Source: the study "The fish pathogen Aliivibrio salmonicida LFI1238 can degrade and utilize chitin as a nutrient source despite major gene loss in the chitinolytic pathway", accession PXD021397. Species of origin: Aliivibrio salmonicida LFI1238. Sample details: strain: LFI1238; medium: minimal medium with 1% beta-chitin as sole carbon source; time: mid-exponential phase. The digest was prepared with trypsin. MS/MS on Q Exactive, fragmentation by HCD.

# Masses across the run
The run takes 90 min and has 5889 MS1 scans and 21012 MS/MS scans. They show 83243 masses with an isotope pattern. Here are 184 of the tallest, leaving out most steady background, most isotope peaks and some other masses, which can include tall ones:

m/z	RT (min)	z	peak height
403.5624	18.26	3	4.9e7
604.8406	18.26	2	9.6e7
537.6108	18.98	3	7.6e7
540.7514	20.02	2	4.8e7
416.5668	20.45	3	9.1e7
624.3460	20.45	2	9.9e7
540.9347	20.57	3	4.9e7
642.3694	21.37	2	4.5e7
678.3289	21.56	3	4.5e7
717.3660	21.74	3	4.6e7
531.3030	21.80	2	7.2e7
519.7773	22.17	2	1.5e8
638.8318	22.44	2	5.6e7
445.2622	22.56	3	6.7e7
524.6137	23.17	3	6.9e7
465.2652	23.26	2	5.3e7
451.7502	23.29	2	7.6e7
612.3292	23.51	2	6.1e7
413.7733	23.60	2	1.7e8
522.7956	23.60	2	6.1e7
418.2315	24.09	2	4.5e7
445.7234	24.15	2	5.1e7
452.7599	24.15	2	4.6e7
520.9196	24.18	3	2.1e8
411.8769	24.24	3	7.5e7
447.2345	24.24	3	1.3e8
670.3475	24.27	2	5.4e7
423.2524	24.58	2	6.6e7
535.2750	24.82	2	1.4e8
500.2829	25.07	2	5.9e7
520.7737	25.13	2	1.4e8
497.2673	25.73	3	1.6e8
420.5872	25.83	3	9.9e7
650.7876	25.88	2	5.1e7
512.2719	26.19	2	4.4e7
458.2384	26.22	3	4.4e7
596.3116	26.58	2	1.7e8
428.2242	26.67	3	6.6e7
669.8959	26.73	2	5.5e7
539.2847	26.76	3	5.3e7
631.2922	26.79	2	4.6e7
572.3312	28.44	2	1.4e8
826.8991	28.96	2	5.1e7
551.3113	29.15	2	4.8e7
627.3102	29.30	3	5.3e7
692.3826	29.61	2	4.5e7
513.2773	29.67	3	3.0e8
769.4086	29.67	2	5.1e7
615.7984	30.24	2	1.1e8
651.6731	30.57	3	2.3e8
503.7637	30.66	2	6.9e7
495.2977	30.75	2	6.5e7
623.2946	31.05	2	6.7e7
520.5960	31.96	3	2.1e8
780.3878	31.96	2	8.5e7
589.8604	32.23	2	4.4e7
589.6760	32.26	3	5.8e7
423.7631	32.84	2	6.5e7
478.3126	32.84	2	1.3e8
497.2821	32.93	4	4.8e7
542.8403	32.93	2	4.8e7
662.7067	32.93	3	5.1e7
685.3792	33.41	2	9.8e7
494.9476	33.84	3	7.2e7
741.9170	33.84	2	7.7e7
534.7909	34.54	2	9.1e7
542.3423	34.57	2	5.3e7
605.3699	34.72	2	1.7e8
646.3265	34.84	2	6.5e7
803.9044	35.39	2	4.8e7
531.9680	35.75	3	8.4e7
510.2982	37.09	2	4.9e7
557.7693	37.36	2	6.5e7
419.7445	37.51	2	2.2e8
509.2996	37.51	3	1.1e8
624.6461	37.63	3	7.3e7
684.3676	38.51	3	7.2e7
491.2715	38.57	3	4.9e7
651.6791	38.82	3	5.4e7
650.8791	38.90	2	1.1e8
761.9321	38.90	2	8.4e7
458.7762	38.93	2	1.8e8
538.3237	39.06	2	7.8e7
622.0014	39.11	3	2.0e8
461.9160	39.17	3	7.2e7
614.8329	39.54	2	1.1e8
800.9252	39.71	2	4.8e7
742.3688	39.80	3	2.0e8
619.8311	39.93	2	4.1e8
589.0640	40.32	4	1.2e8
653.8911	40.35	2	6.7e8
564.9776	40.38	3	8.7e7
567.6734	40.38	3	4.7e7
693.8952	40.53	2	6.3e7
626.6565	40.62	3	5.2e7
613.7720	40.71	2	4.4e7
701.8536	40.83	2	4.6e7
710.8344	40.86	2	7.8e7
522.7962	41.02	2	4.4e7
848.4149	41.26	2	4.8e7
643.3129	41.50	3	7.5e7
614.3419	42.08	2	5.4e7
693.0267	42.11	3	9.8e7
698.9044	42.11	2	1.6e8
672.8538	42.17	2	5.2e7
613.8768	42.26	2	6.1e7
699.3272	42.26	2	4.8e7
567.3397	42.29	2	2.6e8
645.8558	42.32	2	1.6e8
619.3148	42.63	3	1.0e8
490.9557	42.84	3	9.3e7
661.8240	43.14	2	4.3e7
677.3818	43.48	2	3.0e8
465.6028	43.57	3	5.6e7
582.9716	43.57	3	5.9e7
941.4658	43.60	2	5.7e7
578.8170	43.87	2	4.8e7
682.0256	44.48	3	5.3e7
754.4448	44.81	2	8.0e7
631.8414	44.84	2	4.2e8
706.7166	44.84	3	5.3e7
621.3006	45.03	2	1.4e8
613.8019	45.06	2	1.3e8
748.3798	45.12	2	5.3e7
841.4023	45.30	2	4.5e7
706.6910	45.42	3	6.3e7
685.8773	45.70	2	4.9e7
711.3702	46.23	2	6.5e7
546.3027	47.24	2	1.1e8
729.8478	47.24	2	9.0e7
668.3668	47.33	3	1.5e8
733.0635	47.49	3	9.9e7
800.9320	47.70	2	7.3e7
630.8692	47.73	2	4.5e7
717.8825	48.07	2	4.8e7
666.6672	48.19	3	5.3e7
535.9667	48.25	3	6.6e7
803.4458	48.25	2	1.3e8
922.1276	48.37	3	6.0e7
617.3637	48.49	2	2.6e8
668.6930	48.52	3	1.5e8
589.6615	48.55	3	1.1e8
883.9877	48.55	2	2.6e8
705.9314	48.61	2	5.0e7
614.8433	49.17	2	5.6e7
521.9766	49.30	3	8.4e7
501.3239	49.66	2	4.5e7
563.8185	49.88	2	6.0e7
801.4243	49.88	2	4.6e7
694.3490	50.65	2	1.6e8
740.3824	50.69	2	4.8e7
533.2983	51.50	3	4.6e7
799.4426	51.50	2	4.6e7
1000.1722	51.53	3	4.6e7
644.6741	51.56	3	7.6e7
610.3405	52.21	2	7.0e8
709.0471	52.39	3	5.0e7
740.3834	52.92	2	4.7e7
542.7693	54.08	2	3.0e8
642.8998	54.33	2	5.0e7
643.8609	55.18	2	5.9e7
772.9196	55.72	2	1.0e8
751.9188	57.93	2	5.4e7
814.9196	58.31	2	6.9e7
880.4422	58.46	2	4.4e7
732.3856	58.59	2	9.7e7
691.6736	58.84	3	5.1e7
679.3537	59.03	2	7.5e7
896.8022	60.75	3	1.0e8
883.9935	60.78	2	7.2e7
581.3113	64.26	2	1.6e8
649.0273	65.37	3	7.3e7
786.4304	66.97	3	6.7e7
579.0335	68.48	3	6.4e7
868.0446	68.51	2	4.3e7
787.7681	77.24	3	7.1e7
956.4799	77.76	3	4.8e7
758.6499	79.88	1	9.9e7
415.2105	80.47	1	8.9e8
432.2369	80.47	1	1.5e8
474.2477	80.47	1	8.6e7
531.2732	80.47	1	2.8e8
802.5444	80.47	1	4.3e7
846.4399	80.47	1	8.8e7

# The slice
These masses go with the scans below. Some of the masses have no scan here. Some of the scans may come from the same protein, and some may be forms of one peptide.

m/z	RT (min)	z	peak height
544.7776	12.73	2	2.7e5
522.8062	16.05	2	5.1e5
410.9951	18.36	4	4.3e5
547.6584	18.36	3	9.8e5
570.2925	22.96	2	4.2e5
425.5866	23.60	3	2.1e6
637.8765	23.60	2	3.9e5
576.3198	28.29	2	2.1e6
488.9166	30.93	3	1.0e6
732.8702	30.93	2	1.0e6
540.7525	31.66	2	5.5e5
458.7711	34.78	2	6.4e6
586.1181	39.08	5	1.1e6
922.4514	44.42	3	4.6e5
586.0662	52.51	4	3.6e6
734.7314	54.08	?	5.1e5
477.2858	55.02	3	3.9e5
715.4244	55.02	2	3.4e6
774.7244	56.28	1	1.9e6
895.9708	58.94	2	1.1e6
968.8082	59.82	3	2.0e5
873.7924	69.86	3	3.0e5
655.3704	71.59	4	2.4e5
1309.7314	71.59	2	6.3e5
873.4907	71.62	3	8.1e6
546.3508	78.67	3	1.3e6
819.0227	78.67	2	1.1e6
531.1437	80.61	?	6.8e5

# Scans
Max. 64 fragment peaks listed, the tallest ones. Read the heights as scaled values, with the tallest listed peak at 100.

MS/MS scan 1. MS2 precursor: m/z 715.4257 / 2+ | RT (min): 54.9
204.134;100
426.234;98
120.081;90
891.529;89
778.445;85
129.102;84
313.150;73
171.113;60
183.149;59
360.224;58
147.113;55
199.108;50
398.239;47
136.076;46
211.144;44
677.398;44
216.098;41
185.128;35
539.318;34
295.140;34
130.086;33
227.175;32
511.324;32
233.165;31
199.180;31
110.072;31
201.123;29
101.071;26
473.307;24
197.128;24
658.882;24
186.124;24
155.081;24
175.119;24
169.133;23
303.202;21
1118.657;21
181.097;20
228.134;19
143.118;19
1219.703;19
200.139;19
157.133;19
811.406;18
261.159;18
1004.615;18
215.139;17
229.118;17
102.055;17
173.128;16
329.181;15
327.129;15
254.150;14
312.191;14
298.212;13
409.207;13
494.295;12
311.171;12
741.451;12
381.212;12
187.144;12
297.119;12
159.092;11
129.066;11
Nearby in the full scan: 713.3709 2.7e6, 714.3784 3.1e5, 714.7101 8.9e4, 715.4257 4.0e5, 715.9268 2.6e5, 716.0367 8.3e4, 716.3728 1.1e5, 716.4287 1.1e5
Labelled peaks:
  147.113 y1 +K
  204.134 y2 +G
  303.202 y3 +V
  360.224 y4 +G
  473.307 y5 +L
  677.398 y7 +GF
  778.445 y8 +T
  891.529 y9 +I
  1004.615 y10 +I
  1118.657 y11 +N
  1219.703 y12 +T
  658.882 y13^2+ +P
  211.144 b2 +IP
  312.191 b3 +T
  426.234 b4 +N
  539.318 b5 +I
  129.102 y1-H2O
  130.086 y1-NH3
  186.124 y2-H2O
  381.212 y8-NH3^2+
  494.295 y10-NH3^2+
  409.207 b4-NH3
  183.149 a2
  398.239 a4
  511.324 a5
  143.118 internal LG-CO
  171.113 internal LG
  181.097 internal PT-H2O
  187.144 internal IT-CO
  197.128 internal IT-H2O
  199.108 internal PT
  199.180 internal II-CO
  200.139 internal NI-CO
  215.139 internal IT
  216.098 internal TN
  227.175 internal II
  228.134 internal NI
  233.165 internal FL-CO
  261.159 internal FL
  295.140 internal PTN-H2O
  311.171 internal TNI-H2O
  313.150 internal PTN
  329.181 internal TNI
  120.081 F immonium
Proposed sequence: IPTNIITGFLGVGK, 99%

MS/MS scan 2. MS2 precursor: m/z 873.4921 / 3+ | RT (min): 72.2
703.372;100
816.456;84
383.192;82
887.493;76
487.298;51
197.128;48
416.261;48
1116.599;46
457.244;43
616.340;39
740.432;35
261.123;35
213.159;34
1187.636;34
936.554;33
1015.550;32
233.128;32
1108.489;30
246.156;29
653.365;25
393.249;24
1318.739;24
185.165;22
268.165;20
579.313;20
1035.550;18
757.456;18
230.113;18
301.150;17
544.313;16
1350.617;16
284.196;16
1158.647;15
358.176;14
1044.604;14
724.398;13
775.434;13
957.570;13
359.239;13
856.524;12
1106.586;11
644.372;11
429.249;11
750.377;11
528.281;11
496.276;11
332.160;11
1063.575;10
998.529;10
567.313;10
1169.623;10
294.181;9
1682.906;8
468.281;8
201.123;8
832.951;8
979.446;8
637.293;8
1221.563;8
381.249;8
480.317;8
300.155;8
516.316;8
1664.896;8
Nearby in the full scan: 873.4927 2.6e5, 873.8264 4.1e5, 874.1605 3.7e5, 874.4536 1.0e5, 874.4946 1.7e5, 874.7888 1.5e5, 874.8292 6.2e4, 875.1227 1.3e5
Labelled peaks:
  246.156 y2 +AR
  359.239 y3 +L
  416.261 y4 +G
  487.298 y5 +A
  616.340 y6 +E
  703.372 y7 +S
  816.456 y8 +L
  887.493 y9 +A
  1015.550 y10 +Q
  1116.599 y11 +T
  1187.636 y12 +A
  1682.906 y17
  213.159 b2 +VI
  284.196 b3 +A
  381.249 b4 +P
  544.313 b5 +Y
  740.432 b7 +PV
  936.554 b9 +PV
  1318.739 b13
  998.529 y10-NH3
  1169.623 y12-H2O
  1664.896 y17-H2O
  832.951 y17-H2O^2+
  185.165 a2
  516.316 a5
  197.128 internal PV
  201.123 internal LS
  230.113 internal TQ
  233.128 internal PY-CO
  261.123 internal PY
  268.165 internal PVA
  294.181 internal PVP
  300.155 internal ADI
  301.150 internal ATQ
  332.160 internal APY
  358.176 internal PYP
  383.192 internal PVAD
  393.249 internal PVPV
  457.244 internal PYPV
  496.276 internal PVADI
  567.313 internal PVADIA
  579.313 internal PVPVAD
  653.365 internal PYPVPV
Proposed sequence: VIAPYPVPVPVADIATQALSEAGLAR, 99%

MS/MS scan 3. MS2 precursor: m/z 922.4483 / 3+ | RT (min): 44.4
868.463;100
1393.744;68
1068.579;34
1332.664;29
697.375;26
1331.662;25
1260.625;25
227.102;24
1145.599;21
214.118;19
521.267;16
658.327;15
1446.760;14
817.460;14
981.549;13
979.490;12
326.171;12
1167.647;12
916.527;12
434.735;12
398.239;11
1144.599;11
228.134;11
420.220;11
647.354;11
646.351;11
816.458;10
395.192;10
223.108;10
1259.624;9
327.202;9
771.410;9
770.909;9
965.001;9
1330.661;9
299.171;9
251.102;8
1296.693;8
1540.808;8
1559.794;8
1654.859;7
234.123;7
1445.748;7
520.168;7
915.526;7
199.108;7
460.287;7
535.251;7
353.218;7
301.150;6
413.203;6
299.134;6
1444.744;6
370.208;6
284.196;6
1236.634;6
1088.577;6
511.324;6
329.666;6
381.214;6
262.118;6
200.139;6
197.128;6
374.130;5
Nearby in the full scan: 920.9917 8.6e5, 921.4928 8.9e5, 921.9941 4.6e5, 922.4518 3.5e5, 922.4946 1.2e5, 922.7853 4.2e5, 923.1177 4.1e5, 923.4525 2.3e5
Labelled peaks:
  420.220 y4
  521.267 y5 +T
  658.327 y6 +H
  329.666 y6^2+
  771.410 y7 +L
  868.463 y8 +P
  434.735 y8^2+
  981.549 y9 +L
  1068.579 y10 +S
  1167.647 y11 +V
  1296.693 y12 +E
  1393.744 y13 +P
  697.375 y13^2+
  1540.808 y14 +F
  770.909 y14^2+
  1654.859 y15 +N
  251.102 b2 +YS
  520.168 b5-NH3
  223.108 a2
  199.108 internal PE-CO
  214.118 internal VN
  227.102 internal PE
  234.123 internal NF-CO
  262.118 internal NF
  301.150 internal SVN
  326.171 internal PEV
  374.130 internal SDNG
  413.203 internal PEVS
Proposed sequence: YSDNGSTLSSVNFPEVSLPLHTGTSR, 99%
Probable second peptide in the scan: AIVNLADGGDVGIGETLAR, charge 2, m/z 920.99; its peaks: b3 284.196, b4 398.239, y4 460.287, b5 511.324, y6 646.351, y8 816.458, y9 915.526, y12 1144.599, y13 1259.624, y14 1330.661

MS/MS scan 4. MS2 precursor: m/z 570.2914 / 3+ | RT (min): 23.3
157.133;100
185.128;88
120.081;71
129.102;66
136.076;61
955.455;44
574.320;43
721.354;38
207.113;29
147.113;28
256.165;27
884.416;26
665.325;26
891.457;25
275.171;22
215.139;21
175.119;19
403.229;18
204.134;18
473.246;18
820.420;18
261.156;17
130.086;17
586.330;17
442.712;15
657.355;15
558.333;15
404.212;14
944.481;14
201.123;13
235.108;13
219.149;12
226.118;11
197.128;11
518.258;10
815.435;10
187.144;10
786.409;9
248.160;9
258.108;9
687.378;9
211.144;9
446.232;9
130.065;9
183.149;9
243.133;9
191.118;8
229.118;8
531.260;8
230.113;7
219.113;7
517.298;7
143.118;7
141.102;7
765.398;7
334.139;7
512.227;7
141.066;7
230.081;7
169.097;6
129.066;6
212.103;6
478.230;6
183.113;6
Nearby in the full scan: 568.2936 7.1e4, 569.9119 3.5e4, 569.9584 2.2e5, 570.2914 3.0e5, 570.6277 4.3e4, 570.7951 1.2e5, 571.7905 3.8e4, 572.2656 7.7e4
Labelled peaks:
  147.113 y1 +K
  261.156 y2 +N
  403.229 y4 +AA
  518.258 y5 +D
  665.325 y6 +F
  473.246 b4
  586.330 b5 +L
  687.378 b6 +T
  815.435 b7 +Q
  944.481 b8 +E
  129.102 y1-H2O
  130.086 y1-NH3
  558.333 a5
  258.108 internal DAA
  334.139 internal FDA
  120.081 F immonium
Proposed sequence: SRTQLTQEVFDAANK at M+1, 90%

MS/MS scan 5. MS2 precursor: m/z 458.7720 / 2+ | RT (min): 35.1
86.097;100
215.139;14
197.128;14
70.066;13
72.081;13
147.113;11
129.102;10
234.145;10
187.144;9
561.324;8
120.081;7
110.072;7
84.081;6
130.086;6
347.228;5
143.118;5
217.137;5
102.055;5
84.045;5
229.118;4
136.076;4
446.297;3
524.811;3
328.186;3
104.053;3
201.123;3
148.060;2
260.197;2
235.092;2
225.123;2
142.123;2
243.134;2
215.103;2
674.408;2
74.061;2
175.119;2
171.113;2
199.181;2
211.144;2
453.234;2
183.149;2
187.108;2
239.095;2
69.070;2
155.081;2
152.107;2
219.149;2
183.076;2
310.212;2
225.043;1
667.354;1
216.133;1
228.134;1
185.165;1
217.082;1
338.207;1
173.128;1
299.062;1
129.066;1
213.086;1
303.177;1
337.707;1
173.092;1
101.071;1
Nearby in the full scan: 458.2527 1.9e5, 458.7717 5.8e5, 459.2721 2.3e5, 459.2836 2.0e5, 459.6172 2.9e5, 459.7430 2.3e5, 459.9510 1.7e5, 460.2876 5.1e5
Labelled peaks:
  147.113 y1 +K
  234.145 y2 +S
  347.228 y3 +L
  446.297 y4 +V
  561.324 y5 +D
  674.408 y6 +I
  337.707 y6^2+
  243.134 b2 +EL
  129.102 y1-H2O
  130.086 y1-NH3
  216.133 y2-H2O
  225.123 b2-H2O
  338.207 b3-H2O
  453.234 b4-H2O
  102.055 a1
  215.139 a2
  173.128 internal LS-CO
  187.108 internal DV-CO
  201.123 internal LS
  215.103 internal DV
  229.118 internal ID
  328.186 internal IDV
  72.081 V immonium
  84.045 E-H2O immonium
  84.081 K-NH3 immonium
  86.097 L/I immonium
Proposed sequence: ELIDVLSK, 99%

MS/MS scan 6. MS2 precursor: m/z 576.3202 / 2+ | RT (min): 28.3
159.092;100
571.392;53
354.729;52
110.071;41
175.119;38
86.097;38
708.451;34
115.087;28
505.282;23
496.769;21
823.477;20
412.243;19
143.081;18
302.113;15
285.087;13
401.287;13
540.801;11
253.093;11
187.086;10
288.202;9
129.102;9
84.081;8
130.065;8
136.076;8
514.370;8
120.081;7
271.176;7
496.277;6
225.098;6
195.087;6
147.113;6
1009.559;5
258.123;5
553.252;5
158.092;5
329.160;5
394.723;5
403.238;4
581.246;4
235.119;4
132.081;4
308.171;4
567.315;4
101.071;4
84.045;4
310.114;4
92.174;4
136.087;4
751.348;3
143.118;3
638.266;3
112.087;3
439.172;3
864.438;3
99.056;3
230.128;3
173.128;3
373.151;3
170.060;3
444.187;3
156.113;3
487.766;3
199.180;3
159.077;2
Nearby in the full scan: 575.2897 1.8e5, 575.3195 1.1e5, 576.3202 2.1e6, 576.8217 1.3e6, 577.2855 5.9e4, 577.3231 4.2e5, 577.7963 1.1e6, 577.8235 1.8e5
Labelled peaks:
  175.119 y1 +R
  288.202 y2 +L
  401.287 y3 +I
  514.370 y4 +I
  571.392 y5 +G
  708.451 y6 +H
  354.729 y6^2+
  823.477 y7 +D
  412.243 y7^2+
  1009.559 y8 +W
  505.282 y8^2+
  540.801 y9^2+ +A
  143.081 b2 +AA
  329.160 b3 +W
  444.187 b4 +D
  581.246 b5 +H
  638.266 b6 +G
  751.348 b7 +I
  864.438 b8 +I
  158.092 y1-NH3
  271.176 y2-NH3
  403.238 y7-H2O^2+
  496.277 y8-H2O^2+
  496.769 y8-NH3^2+
  115.087 a2
  553.252 a5
  567.315 precursor-H2O^2+
  195.087 internal HG
  225.098 internal DH-CO
  230.128 internal AW-CO
  253.093 internal DH
  258.123 internal AW
  302.113 internal WD
  308.171 internal HGI
  310.114 internal DHG
  373.151 internal AWD
  439.172 internal WDH
  86.097 L/I immonium
  110.071 H immonium
  112.087 R-NH3 immonium
  159.092 W immonium
Proposed sequence: AAWDHGIILR, 99%

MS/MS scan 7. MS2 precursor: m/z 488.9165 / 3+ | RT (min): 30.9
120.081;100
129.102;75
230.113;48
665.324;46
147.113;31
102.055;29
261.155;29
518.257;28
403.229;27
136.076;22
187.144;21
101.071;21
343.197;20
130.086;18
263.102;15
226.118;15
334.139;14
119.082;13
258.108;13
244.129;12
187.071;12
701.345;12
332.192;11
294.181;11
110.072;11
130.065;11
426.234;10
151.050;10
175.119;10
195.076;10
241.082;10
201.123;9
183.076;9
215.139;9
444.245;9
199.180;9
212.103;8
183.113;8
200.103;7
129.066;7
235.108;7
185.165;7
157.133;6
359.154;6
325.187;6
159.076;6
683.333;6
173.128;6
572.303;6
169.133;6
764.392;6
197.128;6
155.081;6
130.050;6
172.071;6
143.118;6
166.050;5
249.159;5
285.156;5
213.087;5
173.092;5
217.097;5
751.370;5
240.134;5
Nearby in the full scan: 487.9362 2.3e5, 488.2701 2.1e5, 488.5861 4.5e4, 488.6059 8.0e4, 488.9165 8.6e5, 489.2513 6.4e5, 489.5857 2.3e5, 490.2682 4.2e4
Labelled peaks:
  147.113 y1 +K
  261.155 y2 +N
  332.192 y3 +A
  403.229 y4 +A
  518.257 y5 +D
  665.324 y6 +F
  764.392 y7 +V
  230.113 b2 +TQ
  343.197 b3 +L
  444.245 b4 +T
  572.303 b5 +Q
  701.345 b6 +E
  129.102 y1-H2O
  130.086 y1-NH3
  244.129 y2-NH3
  212.103 b2-H2O
  213.087 b2-NH3
  325.187 b3-H2O
  426.234 b4-H2O
  683.333 b6-H2O
  159.076 internal DA-CO
  187.071 internal DA
  187.144 internal LT-CO
  197.128 internal LT-H2O
  215.139 internal LT
  235.108 internal FD-CO
  258.108 internal QE
  263.102 internal FD
  334.139 internal FDA
  359.154 internal TQE
  101.071 Q immonium
  102.055 E immonium
  120.081 F immonium
Proposed sequence: TQLTQEVFDAANK, 99%

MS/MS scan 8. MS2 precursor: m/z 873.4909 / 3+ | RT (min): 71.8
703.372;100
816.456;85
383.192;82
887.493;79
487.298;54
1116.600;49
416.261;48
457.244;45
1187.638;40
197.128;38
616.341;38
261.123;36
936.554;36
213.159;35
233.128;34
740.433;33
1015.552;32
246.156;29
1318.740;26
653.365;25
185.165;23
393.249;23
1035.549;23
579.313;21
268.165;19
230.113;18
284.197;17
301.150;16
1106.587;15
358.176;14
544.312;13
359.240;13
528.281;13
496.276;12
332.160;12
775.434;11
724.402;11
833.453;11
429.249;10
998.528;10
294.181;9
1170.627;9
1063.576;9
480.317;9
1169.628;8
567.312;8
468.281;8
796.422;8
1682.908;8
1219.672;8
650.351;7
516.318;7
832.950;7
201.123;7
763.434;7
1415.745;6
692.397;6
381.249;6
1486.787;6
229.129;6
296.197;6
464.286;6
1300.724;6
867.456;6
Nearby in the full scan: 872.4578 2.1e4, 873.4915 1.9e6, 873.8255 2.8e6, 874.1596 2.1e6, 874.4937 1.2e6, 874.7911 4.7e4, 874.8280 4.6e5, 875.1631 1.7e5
Same precursor as scan 2 and at about the same time. Recurring here: that scan's y6, y7, y8, y9, y10, y11, y12 and y17.
Labelled peaks:
  246.156 y2 +AR
  359.240 y3 +L
  416.261 y4 +G
  487.298 y5 +A
  616.341 y6 +E
  703.372 y7 +S
  816.456 y8 +L
  887.493 y9 +A
  1015.552 y10 +Q
  1116.600 y11 +T
  1187.638 y12 +A
  1300.724 y13 +I
  1415.745 y14 +D
  1486.787 y15 +A
  1682.908 y17 +PV
  213.159 b2 +VI
  284.197 b3 +A
  381.249 b4 +P
  544.312 b5 +Y
  740.433 b7 +PV
  936.554 b9 +PV
  1318.740 b13
  229.129 y2-NH3
  998.528 y10-NH3
  1169.628 y12-H2O
  832.950 y17-H2O^2+
  185.165 a2
  516.318 a5
  197.128 internal PV
  201.123 internal LS
  230.113 internal TQ
  233.128 internal PY-CO
  261.123 internal PY
  268.165 internal PVA
  294.181 internal PVP
  296.197 internal VPV
  301.150 internal ATQ
  332.160 internal APY
  358.176 internal PYP
  383.192 internal PVAD
  393.249 internal PVPV
  457.244 internal PYPV
  464.286 internal PVPVA
  496.276 internal PVADI
  567.312 internal PVADIA
  579.313 internal PVPVAD
  653.365 internal PYPVPV
  833.453 y17-H2O^2+ isotope
  1170.627 y12-H2O isotope
Proposed sequence: VIAPYPVPVPVADIATQALSEAGLAR, 99%

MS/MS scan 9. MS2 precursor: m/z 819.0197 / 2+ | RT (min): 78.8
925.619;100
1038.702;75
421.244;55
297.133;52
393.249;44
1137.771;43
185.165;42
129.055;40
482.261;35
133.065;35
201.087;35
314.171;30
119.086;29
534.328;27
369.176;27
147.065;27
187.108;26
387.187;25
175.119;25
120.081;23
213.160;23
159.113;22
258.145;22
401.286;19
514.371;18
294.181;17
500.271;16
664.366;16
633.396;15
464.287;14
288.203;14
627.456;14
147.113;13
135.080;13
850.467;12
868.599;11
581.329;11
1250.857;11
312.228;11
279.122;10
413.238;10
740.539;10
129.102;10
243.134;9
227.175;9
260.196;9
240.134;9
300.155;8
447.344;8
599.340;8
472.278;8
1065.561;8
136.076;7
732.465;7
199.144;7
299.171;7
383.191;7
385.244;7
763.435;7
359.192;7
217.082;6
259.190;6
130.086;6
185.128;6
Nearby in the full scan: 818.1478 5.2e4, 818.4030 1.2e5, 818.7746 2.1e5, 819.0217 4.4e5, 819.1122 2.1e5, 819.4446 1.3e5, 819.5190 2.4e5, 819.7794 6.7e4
Labelled peaks:
  175.119 y1 +R
  288.203 y2 +L
  401.286 y3 +L
  514.371 y4 +L
  627.456 y5 +L
  740.539 y6 +I
  868.599 y7 +Q
  925.619 y8 +G
  1038.702 y9 +L
  1137.771 y10 +V
  1250.857 y11 +L
  187.108 b2 +SV
  258.145 b3 +A
  387.187 b4 +E
  500.271 b5 +L
  599.340 b6 +V
  240.134 b3-H2O
  369.176 b4-H2O
  482.261 b5-H2O
  581.329 b6-H2O
  159.113 a2
  359.192 a4
  472.278 a5
  185.165 internal LV-CO
  201.087 internal AE
  213.160 internal LV
  227.175 internal IL
  243.134 internal EL
  299.171 internal LGQ
  300.155 internal VAE
  314.171 internal AEL
  413.238 internal VAEL
Proposed sequence: SVAELVLGQILLLLR, 99%

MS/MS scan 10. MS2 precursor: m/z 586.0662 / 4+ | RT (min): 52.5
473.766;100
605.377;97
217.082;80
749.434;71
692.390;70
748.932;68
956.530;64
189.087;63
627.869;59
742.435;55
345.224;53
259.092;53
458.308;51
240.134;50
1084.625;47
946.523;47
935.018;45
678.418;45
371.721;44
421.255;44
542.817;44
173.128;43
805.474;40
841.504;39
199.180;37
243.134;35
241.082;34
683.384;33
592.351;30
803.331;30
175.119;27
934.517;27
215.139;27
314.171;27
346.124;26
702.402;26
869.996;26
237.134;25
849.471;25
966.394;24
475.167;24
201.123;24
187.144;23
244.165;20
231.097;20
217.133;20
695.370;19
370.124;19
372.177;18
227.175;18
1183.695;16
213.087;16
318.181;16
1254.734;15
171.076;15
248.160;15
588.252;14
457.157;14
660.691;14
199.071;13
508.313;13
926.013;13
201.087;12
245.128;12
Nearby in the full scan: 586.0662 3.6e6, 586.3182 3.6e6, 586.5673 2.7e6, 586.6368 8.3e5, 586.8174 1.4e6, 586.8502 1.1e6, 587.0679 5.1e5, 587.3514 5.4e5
Labelled peaks:
  175.119 y1 +R
  345.224 y3 +GL
  458.308 y4 +I
  605.377 y5 +F
  742.435 y6 +H
  371.721 y6^2+
  841.504 y7 +V
  421.255 y7^2+
  956.530 y8 +D
  1084.625 y9 +K
  542.817 y9^2+
  1183.695 y10 +V
  592.351 y10^2+
  1254.734 y11 +A
  627.869 y11^2+
  692.390 y12^2+ +E
  748.932 y13^2+ +L
  805.474 y14^2+ +L
  869.996 y15^2+ +E
  934.517 y16^2+ +E
  695.370 y18^3+ +SE
  683.384 y12-H2O^2+
  240.134 b3-H2O
  173.128 internal SL-CO
  189.087 internal SE-CO
  199.071 internal SE-H2O
  199.180 internal LL-CO
  201.087 internal EA
  201.123 internal SL
  215.139 internal EL-CO
  217.082 internal SE
  227.175 internal LL
  231.097 internal EE-CO
  237.134 internal VH
  241.082 internal EE-H2O
  243.134 internal EL
  259.092 internal EE
  314.171 internal LEA
  318.181 internal FIG
  346.124 internal SEE
  372.177 internal EEL
  475.167 internal SEEE
  749.434 y13^2+ isotope
  935.018 y16^2+ isotope
Proposed sequence: GSLSEEELLEAVKDVHFIGLR, 99%

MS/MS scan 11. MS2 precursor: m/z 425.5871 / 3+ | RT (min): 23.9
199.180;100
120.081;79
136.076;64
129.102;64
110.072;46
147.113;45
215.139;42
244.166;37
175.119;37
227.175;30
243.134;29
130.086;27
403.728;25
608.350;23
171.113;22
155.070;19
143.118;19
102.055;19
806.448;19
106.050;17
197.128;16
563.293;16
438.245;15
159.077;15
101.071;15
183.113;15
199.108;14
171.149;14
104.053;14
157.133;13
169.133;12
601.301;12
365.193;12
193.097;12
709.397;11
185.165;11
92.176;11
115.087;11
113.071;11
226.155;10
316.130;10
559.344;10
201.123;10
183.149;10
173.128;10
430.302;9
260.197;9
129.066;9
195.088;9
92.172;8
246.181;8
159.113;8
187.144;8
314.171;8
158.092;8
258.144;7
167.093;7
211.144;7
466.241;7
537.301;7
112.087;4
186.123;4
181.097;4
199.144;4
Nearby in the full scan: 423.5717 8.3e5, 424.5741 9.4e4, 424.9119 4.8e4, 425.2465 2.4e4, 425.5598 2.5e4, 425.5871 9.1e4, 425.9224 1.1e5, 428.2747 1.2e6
Labelled peaks:
  147.113 y1 +K
  244.166 y2 +P
  438.245 y4 +GH
  608.350 y6 +GL
  709.397 y7 +T
  806.448 y8 +P
  403.728 y8^2+
  227.175 b2 +LI
  129.102 y1-H2O
  130.086 y1-NH3
  226.155 y2-H2O
  199.180 a2
  365.193 internal GLGH
  563.293 internal PTGLGH
  102.055 E immonium
  110.072 H immonium
Proposed sequence: LIIEPTGLGHPK, 99%

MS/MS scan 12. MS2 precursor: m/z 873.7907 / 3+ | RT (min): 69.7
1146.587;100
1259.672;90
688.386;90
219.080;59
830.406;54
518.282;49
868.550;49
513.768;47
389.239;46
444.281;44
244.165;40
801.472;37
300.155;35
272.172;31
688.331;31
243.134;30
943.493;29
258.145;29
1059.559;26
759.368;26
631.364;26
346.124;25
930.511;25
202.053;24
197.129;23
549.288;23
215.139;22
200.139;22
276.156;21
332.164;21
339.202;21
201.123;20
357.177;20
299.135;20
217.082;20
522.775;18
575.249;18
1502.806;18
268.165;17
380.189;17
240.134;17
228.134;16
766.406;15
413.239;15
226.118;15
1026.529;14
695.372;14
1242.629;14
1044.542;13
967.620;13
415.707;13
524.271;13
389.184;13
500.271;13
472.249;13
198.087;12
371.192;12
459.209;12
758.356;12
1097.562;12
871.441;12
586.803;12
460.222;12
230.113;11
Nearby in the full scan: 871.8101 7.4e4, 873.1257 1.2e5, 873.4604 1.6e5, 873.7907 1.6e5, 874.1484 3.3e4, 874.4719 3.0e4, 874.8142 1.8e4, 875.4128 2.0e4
Labelled peaks: -
Proposed sequence: unassigned

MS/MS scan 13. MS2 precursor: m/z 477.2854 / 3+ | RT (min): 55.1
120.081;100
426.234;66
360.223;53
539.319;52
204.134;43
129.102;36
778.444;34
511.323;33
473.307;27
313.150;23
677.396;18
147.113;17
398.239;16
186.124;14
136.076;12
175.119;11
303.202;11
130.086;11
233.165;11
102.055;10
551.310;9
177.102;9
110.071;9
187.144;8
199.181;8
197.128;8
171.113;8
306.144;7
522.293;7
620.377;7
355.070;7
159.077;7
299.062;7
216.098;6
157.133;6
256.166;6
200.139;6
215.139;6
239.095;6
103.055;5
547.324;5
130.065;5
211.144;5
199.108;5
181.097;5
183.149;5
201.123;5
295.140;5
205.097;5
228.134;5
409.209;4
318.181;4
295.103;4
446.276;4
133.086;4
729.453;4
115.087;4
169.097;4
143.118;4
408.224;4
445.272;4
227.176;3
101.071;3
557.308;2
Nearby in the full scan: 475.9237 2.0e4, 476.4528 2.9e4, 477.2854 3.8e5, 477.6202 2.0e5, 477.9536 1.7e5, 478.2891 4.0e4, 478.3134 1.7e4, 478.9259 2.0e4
Same neutral mass as scan 1, at another charge and at about the same time. The peaks in common include scan 1's b5, y1, y2, y3, y4, y5, y7 and y8.
Labelled peaks:
  147.113 y1 +K
  204.134 y2 +G
  303.202 y3 +V
  360.223 y4 +G
  473.307 y5 +L
  620.377 y6 +F
  677.396 y7 +G
  778.444 y8 +T
  211.144 b2 +IP
  426.234 b4 +TN
  539.319 b5 +I
  129.102 y1-H2O
  130.086 y1-NH3
  186.124 y2-H2O
  408.224 b4-H2O
  409.209 b4-NH3
  522.293 b5-NH3
  183.149 a2
  398.239 a4
  511.323 a5
  143.118 internal LG-CO
  159.077 internal TG
  171.113 internal LG
  177.102 internal GF-CO
  181.097 internal PT-H2O
  187.144 internal IT-CO
  197.128 internal IT-H2O
  199.108 internal PT
  199.181 internal II-CO
  200.139 internal NI-CO
  205.097 internal GF
  215.139 internal IT
  216.098 internal TN
  227.176 internal II
  228.134 internal NI
  295.140 internal PTN-H2O
  306.144 internal TGF
  313.150 internal PTN
  318.181 internal GFL
  120.081 F immonium
Proposed sequence: IPTNIITGFLGVGK, 99%

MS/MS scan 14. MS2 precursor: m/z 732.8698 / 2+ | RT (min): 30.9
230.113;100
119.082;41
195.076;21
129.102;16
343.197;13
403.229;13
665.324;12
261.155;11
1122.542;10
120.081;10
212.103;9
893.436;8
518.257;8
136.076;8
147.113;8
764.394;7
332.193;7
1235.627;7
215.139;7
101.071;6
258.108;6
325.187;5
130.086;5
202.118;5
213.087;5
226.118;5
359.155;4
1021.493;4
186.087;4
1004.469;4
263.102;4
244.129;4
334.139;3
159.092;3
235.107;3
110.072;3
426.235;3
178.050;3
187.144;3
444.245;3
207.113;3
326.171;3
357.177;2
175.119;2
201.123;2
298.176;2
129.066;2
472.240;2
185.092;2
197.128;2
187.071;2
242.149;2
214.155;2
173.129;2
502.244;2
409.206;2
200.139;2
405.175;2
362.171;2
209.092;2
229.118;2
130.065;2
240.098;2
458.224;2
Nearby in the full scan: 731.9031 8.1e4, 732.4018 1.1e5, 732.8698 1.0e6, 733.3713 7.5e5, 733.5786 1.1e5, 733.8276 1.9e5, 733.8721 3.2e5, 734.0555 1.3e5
Same neutral mass as scan 7, at another charge and at about the same time. The peaks in common include scan 7's b4, y1, y2, y3, y4, y5, y6 and y7.
Labelled peaks:
  147.113 y1 +K
  261.155 y2 +N
  332.193 y3 +A
  403.229 y4 +A
  518.257 y5 +D
  665.324 y6 +F
  764.394 y7 +V
  893.436 y8 +E
  1021.493 y9 +Q
  1122.542 y10 +T
  1235.627 y11 +L
  230.113 b2 +TQ
  343.197 b3 +L
  444.245 b4 +T
  129.102 y1-H2O
  130.086 y1-NH3
  244.129 y2-NH3
  1004.469 y9-NH3
  502.244 y9-H2O^2+
  212.103 b2-H2O
  213.087 b2-NH3
  325.187 b3-H2O
  326.171 b3-NH3
  426.235 b4-H2O
  202.118 a2
  186.087 internal AN
  187.071 internal DA
  187.144 internal LT-CO
  197.128 internal LT-H2O
  201.123 internal EV-CO
  214.155 internal QL-CO
  215.139 internal LT
  229.118 internal EV
  235.107 internal FD-CO
  240.098 internal QE-H2O
  242.149 internal QL
  258.108 internal QE
  263.102 internal FD
  334.139 internal FDA
  357.177 internal QEV
  359.155 internal TQE
  362.171 internal VFD
  405.175 internal FDAA
  458.224 internal TQEV
  472.240 internal LTQE
  101.071 Q immonium
  120.081 F immonium
Proposed sequence: TQLTQEVFDAANK, 99%

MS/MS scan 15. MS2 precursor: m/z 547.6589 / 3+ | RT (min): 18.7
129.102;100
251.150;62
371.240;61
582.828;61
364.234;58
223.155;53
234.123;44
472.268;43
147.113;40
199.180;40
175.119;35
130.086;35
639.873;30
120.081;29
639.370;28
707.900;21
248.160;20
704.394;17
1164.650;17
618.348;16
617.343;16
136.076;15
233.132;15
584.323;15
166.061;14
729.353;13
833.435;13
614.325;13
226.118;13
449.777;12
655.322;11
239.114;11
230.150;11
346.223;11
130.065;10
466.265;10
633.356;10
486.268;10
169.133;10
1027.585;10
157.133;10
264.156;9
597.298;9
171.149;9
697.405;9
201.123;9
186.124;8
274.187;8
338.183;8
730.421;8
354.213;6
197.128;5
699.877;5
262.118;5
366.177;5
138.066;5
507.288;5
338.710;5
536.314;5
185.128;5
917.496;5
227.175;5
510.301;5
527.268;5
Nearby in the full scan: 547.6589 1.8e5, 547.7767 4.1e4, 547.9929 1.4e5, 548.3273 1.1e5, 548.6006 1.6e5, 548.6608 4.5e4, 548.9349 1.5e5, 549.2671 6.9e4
Labelled peaks:
  147.113 y1 +K
  248.160 y2 +T
  449.777 y8^2+
  1027.585 y9 +E
  1164.650 y10 +H
  582.828 y10^2+
  639.370 y11^2+ +I
  707.900 y12^2+ +H
  472.268 y12^3+
  227.175 b2 +LL
  364.234 b3 +H
  507.288 b8^2+
  584.323 b10^2+ +PG
  697.405 b12^2+ +IL
  129.102 y1-H2O
  130.086 y1-NH3
  230.150 y2-H2O
  346.223 b3-H2O
  199.180 a2
  639.873 y11^2+ isotope
Proposed sequence: LLHIHENRPGILTK, 99%
Probable second peptide in the scan: M(+15.99)ITHVGIM(+15.99)DQDPVR, charge 3, m/z 548.60; its peaks: y1 175.119, y2 274.187, y3 371.240, y4 486.268, y5 614.325, b6 655.322, y6 729.353

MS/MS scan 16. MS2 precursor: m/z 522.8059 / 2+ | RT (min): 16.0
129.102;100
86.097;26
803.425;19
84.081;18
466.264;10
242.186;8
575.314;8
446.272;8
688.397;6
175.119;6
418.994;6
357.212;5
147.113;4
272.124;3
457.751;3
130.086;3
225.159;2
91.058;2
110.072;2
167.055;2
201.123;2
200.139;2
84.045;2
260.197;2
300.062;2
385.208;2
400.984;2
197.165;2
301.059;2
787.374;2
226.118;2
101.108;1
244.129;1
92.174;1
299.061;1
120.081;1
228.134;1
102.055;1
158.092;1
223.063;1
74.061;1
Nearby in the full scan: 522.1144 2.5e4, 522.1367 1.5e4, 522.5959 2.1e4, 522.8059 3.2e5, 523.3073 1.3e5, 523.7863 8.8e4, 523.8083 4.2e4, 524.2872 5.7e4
Labelled peaks:
  175.119 y1 +R
  446.272 y4 +GTI
  575.314 y5 +E
  688.397 y6 +I
  803.425 y7 +D
  466.264 y8^2+ +K
  242.186 b2 +LK
  357.212 b3 +D
  158.092 y1-NH3
  457.751 y8-NH3^2+
  225.159 b2-NH3
  74.061 T immonium
  84.045 E-H2O immonium
  84.081 K-NH3 immonium
  86.097 L/I immonium
  101.108 K immonium
  102.055 E immonium
Proposed sequence: LKDIEGTIR, 99%

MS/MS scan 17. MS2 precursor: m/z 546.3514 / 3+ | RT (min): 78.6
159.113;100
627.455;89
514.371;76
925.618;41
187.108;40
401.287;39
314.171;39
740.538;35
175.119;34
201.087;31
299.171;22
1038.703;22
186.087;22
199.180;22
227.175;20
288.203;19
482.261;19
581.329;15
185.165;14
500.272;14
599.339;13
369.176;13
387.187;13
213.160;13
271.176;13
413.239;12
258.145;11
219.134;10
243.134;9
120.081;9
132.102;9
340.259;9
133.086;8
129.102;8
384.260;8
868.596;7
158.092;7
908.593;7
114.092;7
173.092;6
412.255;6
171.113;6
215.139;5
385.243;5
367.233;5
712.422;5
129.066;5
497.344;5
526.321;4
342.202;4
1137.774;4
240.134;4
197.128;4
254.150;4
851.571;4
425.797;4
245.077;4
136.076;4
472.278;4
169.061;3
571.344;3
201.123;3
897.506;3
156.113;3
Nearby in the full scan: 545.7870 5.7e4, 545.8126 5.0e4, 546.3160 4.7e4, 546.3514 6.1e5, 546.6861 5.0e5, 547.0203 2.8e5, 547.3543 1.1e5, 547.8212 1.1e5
Same neutral mass as scan 9, at another charge and at about the same time. Recurring here: that scan's y3, y4, y5, y6, y7, y8, y9 and y10.
Labelled peaks:
  175.119 y1 +R
  288.203 y2 +L
  401.287 y3 +L
  514.371 y4 +L
  627.455 y5 +L
  740.538 y6 +I
  868.596 y7 +Q
  925.618 y8 +G
  1038.703 y9 +L
  1137.774 y10 +V
  187.108 b2 +SV
  258.145 b3 +A
  387.187 b4 +E
  500.272 b5 +L
  599.339 b6 +V
  712.422 b7 +L
  897.506 b9 +GQ
  158.092 y1-NH3
  271.176 y2-NH3
  384.260 y3-NH3
  497.344 y4-NH3
  851.571 y7-NH3
  908.593 y8-NH3
  240.134 b3-H2O
  369.176 b4-H2O
  482.261 b5-H2O
  581.329 b6-H2O
  159.113 a2
  472.278 a5
  571.344 a6
  171.113 internal VA
  173.092 internal AE-CO
  185.165 internal LV-CO
  186.087 internal GQ
  199.180 internal IL-CO
  201.087 internal AE
  213.160 internal LV
  215.139 internal EL-CO
  227.175 internal IL
  243.134 internal EL
  299.171 internal LGQ
  314.171 internal AEL
  340.259 internal ILL
  342.202 internal ELV
  412.255 internal LGQI
  413.239 internal VAEL
Proposed sequence: SVAELVLGQILLLLR, 99%

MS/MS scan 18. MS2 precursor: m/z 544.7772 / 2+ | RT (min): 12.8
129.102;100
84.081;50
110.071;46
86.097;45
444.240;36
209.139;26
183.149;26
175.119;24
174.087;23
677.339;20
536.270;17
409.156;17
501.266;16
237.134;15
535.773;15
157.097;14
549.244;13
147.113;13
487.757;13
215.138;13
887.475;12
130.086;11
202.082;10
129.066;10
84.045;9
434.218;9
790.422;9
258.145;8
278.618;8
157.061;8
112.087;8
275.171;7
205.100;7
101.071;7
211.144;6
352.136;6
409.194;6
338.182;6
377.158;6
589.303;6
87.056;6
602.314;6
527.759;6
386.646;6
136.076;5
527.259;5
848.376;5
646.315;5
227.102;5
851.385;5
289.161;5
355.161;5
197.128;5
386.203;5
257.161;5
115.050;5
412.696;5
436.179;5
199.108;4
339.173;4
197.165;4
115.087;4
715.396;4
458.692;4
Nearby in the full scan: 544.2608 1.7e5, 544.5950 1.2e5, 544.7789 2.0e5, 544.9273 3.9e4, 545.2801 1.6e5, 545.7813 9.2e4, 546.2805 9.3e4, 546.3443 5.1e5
Labelled peaks:
  175.119 y1 +R
  434.218 y3 +C(+57.02)V
  549.244 y4 +D
  677.339 y5 +K
  339.173 y5^2+
  790.422 y6 +I
  887.475 y7 +P
  444.240 y7^2+
  487.757 y8^2+ +S
  202.082 b2 +NS
  257.161 y2-NH3
  87.056 a1
  174.087 a2
  535.773 precursor-H2O^2+
  536.270 precursor-NH3^2+
  84.081 K-NH3 immonium
  86.097 L/I immonium
  112.087 R-NH3 immonium
Proposed sequence: NSPIKDC(+57.02)VR, 99%

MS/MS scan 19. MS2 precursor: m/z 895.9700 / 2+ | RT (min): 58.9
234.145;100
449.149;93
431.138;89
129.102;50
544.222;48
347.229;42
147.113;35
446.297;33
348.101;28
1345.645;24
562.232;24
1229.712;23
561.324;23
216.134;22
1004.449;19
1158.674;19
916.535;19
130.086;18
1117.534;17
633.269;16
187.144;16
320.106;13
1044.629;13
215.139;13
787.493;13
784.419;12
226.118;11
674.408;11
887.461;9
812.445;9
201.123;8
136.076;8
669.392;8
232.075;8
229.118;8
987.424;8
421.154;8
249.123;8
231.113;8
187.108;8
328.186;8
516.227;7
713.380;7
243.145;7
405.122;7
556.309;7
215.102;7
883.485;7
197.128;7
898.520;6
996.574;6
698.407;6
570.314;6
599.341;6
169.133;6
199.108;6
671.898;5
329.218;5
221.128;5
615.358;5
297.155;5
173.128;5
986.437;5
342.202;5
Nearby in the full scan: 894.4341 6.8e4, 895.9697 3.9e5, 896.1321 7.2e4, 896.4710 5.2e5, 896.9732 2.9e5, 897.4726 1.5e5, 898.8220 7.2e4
Relative to scan 5, this peptide measures about 874.40 Da heavier. Recurring here: that scan's y1, y2, y3, y4, y5 and y6. Shifted by that mass: scan 5's b2 to 1117.534 (b10 here).
Labelled peaks:
  147.113 y1 +K
  234.145 y2 +S
  347.229 y3 +L
  446.297 y4 +V
  561.324 y5 +D
  674.408 y6 +I
  787.493 y7 +L
  916.535 y8 +E
  1044.629 y9 +K
  1158.674 y10 +N
  1229.712 y11 +A
  615.358 y11^2+
  671.898 y12^2+ +L
  348.101 b3 +C(+39.99)GF
  449.149 b4 +T
  562.232 b5 +L
  633.269 b6 +A
  1004.449 b9 +NKE
  1117.534 b10 +L
  1345.645 b12 +ID
  129.102 y1-H2O
  130.086 y1-NH3
  216.134 y2-H2O
  329.218 y3-H2O
  898.520 y8-H2O
  431.138 b4-H2O
  544.222 b5-H2O
  986.437 b9-H2O
  987.424 b9-NH3
  320.106 a3
  421.154 a4
  887.461 precursor-NH3^2+
  173.128 internal LS-CO
  187.108 internal DV-CO
  187.144 internal TL-CO
  197.128 internal TL-H2O
  201.123 internal LS
  215.102 internal DV
  215.139 internal TL
  221.128 internal FT-CO
  229.118 internal ID
  231.113 internal FT-H2O
  243.145 internal NK
  249.123 internal FT
  328.186 internal IDV
  342.202 internal LID
Proposed sequence: C(+39.99)GFTLANKELIDVLSK, 70%; else something else, 30%

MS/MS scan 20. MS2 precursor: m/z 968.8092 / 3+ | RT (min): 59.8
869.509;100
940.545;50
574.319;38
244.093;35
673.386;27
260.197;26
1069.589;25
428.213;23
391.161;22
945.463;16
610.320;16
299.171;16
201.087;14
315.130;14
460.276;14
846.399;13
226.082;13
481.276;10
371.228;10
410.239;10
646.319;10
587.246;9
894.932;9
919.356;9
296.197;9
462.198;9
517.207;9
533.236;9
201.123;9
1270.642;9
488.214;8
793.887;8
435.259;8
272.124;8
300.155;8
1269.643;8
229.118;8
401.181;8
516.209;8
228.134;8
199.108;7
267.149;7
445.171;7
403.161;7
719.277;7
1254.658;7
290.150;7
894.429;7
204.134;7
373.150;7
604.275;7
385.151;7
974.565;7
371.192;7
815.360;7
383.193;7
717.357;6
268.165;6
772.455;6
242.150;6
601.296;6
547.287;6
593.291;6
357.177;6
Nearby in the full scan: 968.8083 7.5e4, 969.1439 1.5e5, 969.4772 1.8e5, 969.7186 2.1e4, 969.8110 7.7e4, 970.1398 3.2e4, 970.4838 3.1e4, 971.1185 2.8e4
Labelled peaks: -
Proposed sequence: unknown

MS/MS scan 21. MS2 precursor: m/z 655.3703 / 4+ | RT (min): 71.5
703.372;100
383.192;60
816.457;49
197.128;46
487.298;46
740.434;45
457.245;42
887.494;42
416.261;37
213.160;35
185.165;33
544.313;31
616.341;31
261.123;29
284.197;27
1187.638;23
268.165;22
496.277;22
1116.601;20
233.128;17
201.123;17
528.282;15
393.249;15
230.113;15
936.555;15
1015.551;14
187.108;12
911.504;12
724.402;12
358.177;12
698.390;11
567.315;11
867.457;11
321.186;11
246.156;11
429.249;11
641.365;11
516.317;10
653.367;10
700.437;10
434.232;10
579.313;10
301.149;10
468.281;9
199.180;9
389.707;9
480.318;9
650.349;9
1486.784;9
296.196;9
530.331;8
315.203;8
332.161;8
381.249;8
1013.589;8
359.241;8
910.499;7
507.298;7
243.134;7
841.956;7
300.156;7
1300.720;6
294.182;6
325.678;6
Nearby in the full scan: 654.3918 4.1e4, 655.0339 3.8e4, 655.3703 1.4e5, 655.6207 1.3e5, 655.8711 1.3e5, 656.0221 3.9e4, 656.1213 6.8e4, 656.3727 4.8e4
Same neutral mass as scan 8, at another charge and at about the same time. The peaks in common include scan 8's y7, y8, y9, y10, y11, y12, y13 and y15.
Labelled peaks:
  246.156 y2 +AR
  359.241 y3 +L
  416.261 y4 +G
  487.298 y5 +A
  616.341 y6 +E
  703.372 y7 +S
  816.457 y8 +L
  887.494 y9 +A
  1015.551 y10 +Q
  1116.601 y11 +T
  1187.638 y12 +A
  1300.720 y13 +I
  1486.784 y15 +AD
  841.956 y17^2+ +PV
  213.160 b2 +VI
  284.197 b3 +A
  381.249 b4 +P
  544.313 b5 +Y
  641.365 b6 +P
  740.434 b7 +V
  936.555 b9 +PV
  185.165 a2
  516.317 a5
  197.128 internal PV
  201.123 internal LS
  230.113 internal TQ
  233.128 internal PY-CO
  261.123 internal PY
  268.165 internal PVA
  294.182 internal PVP
  296.196 internal VPV
  300.156 internal ADI
  301.149 internal ATQ
  332.161 internal APY
  358.177 internal PYP
  383.192 internal PVAD
  393.249 internal PVPV
  457.245 internal PYPV
  496.277 internal PVADI
  567.315 internal PVADIA
  579.313 internal PVPVAD
  653.367 internal PYPVPV
Proposed sequence: VIAPYPVPVPVADIATQALSEAGLAR, 99%

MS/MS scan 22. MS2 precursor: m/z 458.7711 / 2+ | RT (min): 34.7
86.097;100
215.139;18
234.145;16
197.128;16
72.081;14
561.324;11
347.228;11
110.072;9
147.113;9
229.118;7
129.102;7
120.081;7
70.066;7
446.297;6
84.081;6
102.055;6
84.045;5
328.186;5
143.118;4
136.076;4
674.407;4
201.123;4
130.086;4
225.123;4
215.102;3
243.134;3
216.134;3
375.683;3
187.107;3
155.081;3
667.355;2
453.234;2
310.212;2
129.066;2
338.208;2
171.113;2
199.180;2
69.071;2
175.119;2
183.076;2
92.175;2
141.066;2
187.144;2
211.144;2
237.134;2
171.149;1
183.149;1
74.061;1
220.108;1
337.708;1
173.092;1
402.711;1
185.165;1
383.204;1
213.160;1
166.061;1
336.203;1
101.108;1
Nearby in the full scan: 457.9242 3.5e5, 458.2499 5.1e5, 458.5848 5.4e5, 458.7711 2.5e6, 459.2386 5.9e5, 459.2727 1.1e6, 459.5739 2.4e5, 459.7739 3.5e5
The same precursor as scan 5 and at about the same time. Recurring here: that scan's b2, y1, y2, y3, y4, y5, y6 and y6^2+.
Labelled peaks:
  147.113 y1 +K
  234.145 y2 +S
  347.228 y3 +L
  446.297 y4 +V
  561.324 y5 +D
  674.407 y6 +I
  337.708 y6^2+
  243.134 b2 +EL
  129.102 y1-H2O
  130.086 y1-NH3
  216.134 y2-H2O
  225.123 b2-H2O
  338.208 b3-H2O
  453.234 b4-H2O
  102.055 a1
  215.139 a2
  185.165 internal VL-CO
  187.107 internal DV-CO
  201.123 internal LS
  213.160 internal VL
  215.102 internal DV
  229.118 internal ID
  328.186 internal IDV
  72.081 V immonium
  84.045 E-H2O immonium
  84.081 K-NH3 immonium
  86.097 L/I immonium
  101.108 K immonium
Proposed sequence: ELIDVLSK, 99%

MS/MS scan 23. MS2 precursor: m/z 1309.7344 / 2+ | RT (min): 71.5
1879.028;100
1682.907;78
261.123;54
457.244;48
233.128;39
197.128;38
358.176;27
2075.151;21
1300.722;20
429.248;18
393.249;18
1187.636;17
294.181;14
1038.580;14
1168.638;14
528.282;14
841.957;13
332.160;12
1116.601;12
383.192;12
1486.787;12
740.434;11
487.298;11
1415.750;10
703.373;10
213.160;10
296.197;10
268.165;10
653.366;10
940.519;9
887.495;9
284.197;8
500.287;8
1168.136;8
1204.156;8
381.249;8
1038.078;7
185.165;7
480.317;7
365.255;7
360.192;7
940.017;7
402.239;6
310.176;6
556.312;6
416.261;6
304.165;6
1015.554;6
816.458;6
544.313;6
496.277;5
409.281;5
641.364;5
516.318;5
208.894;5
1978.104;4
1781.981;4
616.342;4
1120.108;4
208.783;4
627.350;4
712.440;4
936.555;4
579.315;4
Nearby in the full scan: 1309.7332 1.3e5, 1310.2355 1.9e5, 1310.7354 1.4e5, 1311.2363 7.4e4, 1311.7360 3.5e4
Same neutral mass as scan 2, in a different charge state. The peaks in common include that scan's y6, y7, y8, y9, y10, y11, y12 and y17.
Labelled peaks:
  416.261 y4
  487.298 y5 +A
  616.342 y6 +E
  703.373 y7 +S
  816.458 y8 +L
  887.495 y9 +A
  1015.554 y10 +Q
  1116.601 y11 +T
  1187.636 y12 +A
  1300.722 y13 +I
  1415.750 y14 +D
  1486.787 y15 +A
  1682.907 y17 +PV
  841.957 y17^2+
  1781.981 y18 +V
  1879.028 y19 +P
  940.017 y19^2+
  1978.104 y20 +V
  2075.151 y21 +P
  1038.078 y21^2+
  1168.136 y23^2+ +PY
  213.160 b2 +VI
  284.197 b3 +A
  381.249 b4 +P
  544.313 b5 +Y
  641.364 b6 +P
  740.434 b7 +V
  936.555 b9 +PV
  185.165 a2
  516.318 a5
  712.440 a7
  197.128 internal PV
  233.128 internal PY-CO
  261.123 internal PY
  268.165 internal PVA
  294.181 internal PVP
  296.197 internal VPV
  332.160 internal APY
  358.176 internal PYP
  360.192 internal YPV
  383.192 internal PVAD
  393.249 internal PVPV
  457.244 internal PYPV
  496.277 internal PVADI
  579.315 internal PVPVAD
  653.366 internal PYPVPV
  940.519 y19^2+ isotope
  1038.580 y21^2+ isotope
  1168.638 y23^2+ isotope
Proposed sequence: VIAPYPVPVPVADIATQALSEAGLAR, 99%

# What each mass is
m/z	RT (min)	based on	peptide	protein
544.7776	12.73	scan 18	NSPIKDC(+57.02)VR	hisC
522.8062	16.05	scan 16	LKDIEGTIR	serA
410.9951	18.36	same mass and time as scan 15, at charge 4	LLHIHENRPGILTK	serA
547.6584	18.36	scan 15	LLHIHENRPGILTK	serA
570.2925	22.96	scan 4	SRTQLTQEVFDAANK at M+1	serA
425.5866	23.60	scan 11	LIIEPTGLGHPK	Cobalamin synthesis protein (B6ERU0)
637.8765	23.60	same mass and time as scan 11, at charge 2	LIIEPTGLGHPK	Cobalamin synthesis protein (B6ERU0)
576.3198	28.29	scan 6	AAWDHGIILR	hisC
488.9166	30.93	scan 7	TQLTQEVFDAANK	serA
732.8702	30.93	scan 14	TQLTQEVFDAANK	serA
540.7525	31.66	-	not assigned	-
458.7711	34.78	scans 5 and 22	ELIDVLSK	hisC
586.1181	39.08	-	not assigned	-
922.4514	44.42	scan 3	YSDNGSTLSSVNFPEVSLPLHTGTSR	serA
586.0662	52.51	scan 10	GSLSEEELLEAVKDVHFIGLR	serA
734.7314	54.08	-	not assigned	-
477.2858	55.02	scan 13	IPTNIITGFLGVGK	Cobalamin synthesis protein (B6ERU0)
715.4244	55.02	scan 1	IPTNIITGFLGVGK	Cobalamin synthesis protein (B6ERU0)
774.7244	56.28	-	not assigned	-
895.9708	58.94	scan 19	C(+39.99)GFTLANKELIDVLSK (uncertain)	hisC, if the peptide is right
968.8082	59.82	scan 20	not assigned	-
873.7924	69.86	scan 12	not assigned	-
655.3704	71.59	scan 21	VIAPYPVPVPVADIATQALSEAGLAR	hisC
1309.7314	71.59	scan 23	VIAPYPVPVPVADIATQALSEAGLAR	hisC
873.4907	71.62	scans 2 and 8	VIAPYPVPVPVADIATQALSEAGLAR	hisC
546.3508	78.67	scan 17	SVAELVLGQILLLLR	serA
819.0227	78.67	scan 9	SVAELVLGQILLLLR	serA
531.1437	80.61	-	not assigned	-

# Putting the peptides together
- Scans 1, 11 and 13: 2 peptides of Cobalamin synthesis protein (VSAL_II0670, B6ERU0). These scans cover residues 9-22 and 94-105 of its 330 residues.
- Scans 2, 5, 6, 8, 18, 21, 22 and 23: 4 peptides of Histidinol-phosphate aminotransferase (hisC, B6EJ89). These scans cover residues 226-259 and 307-325 of its 346 residues. Scan 19 may belong here too.
- Scans 3, 4, 7, 9, 10, 14, 15, 16 and 17: 7 peptides of D-3-phosphoglycerate dehydrogenase (serA, B6EKP8). These scans cover residues 40-75, 111-125, 315-354 and 396-404 of its 409 residues.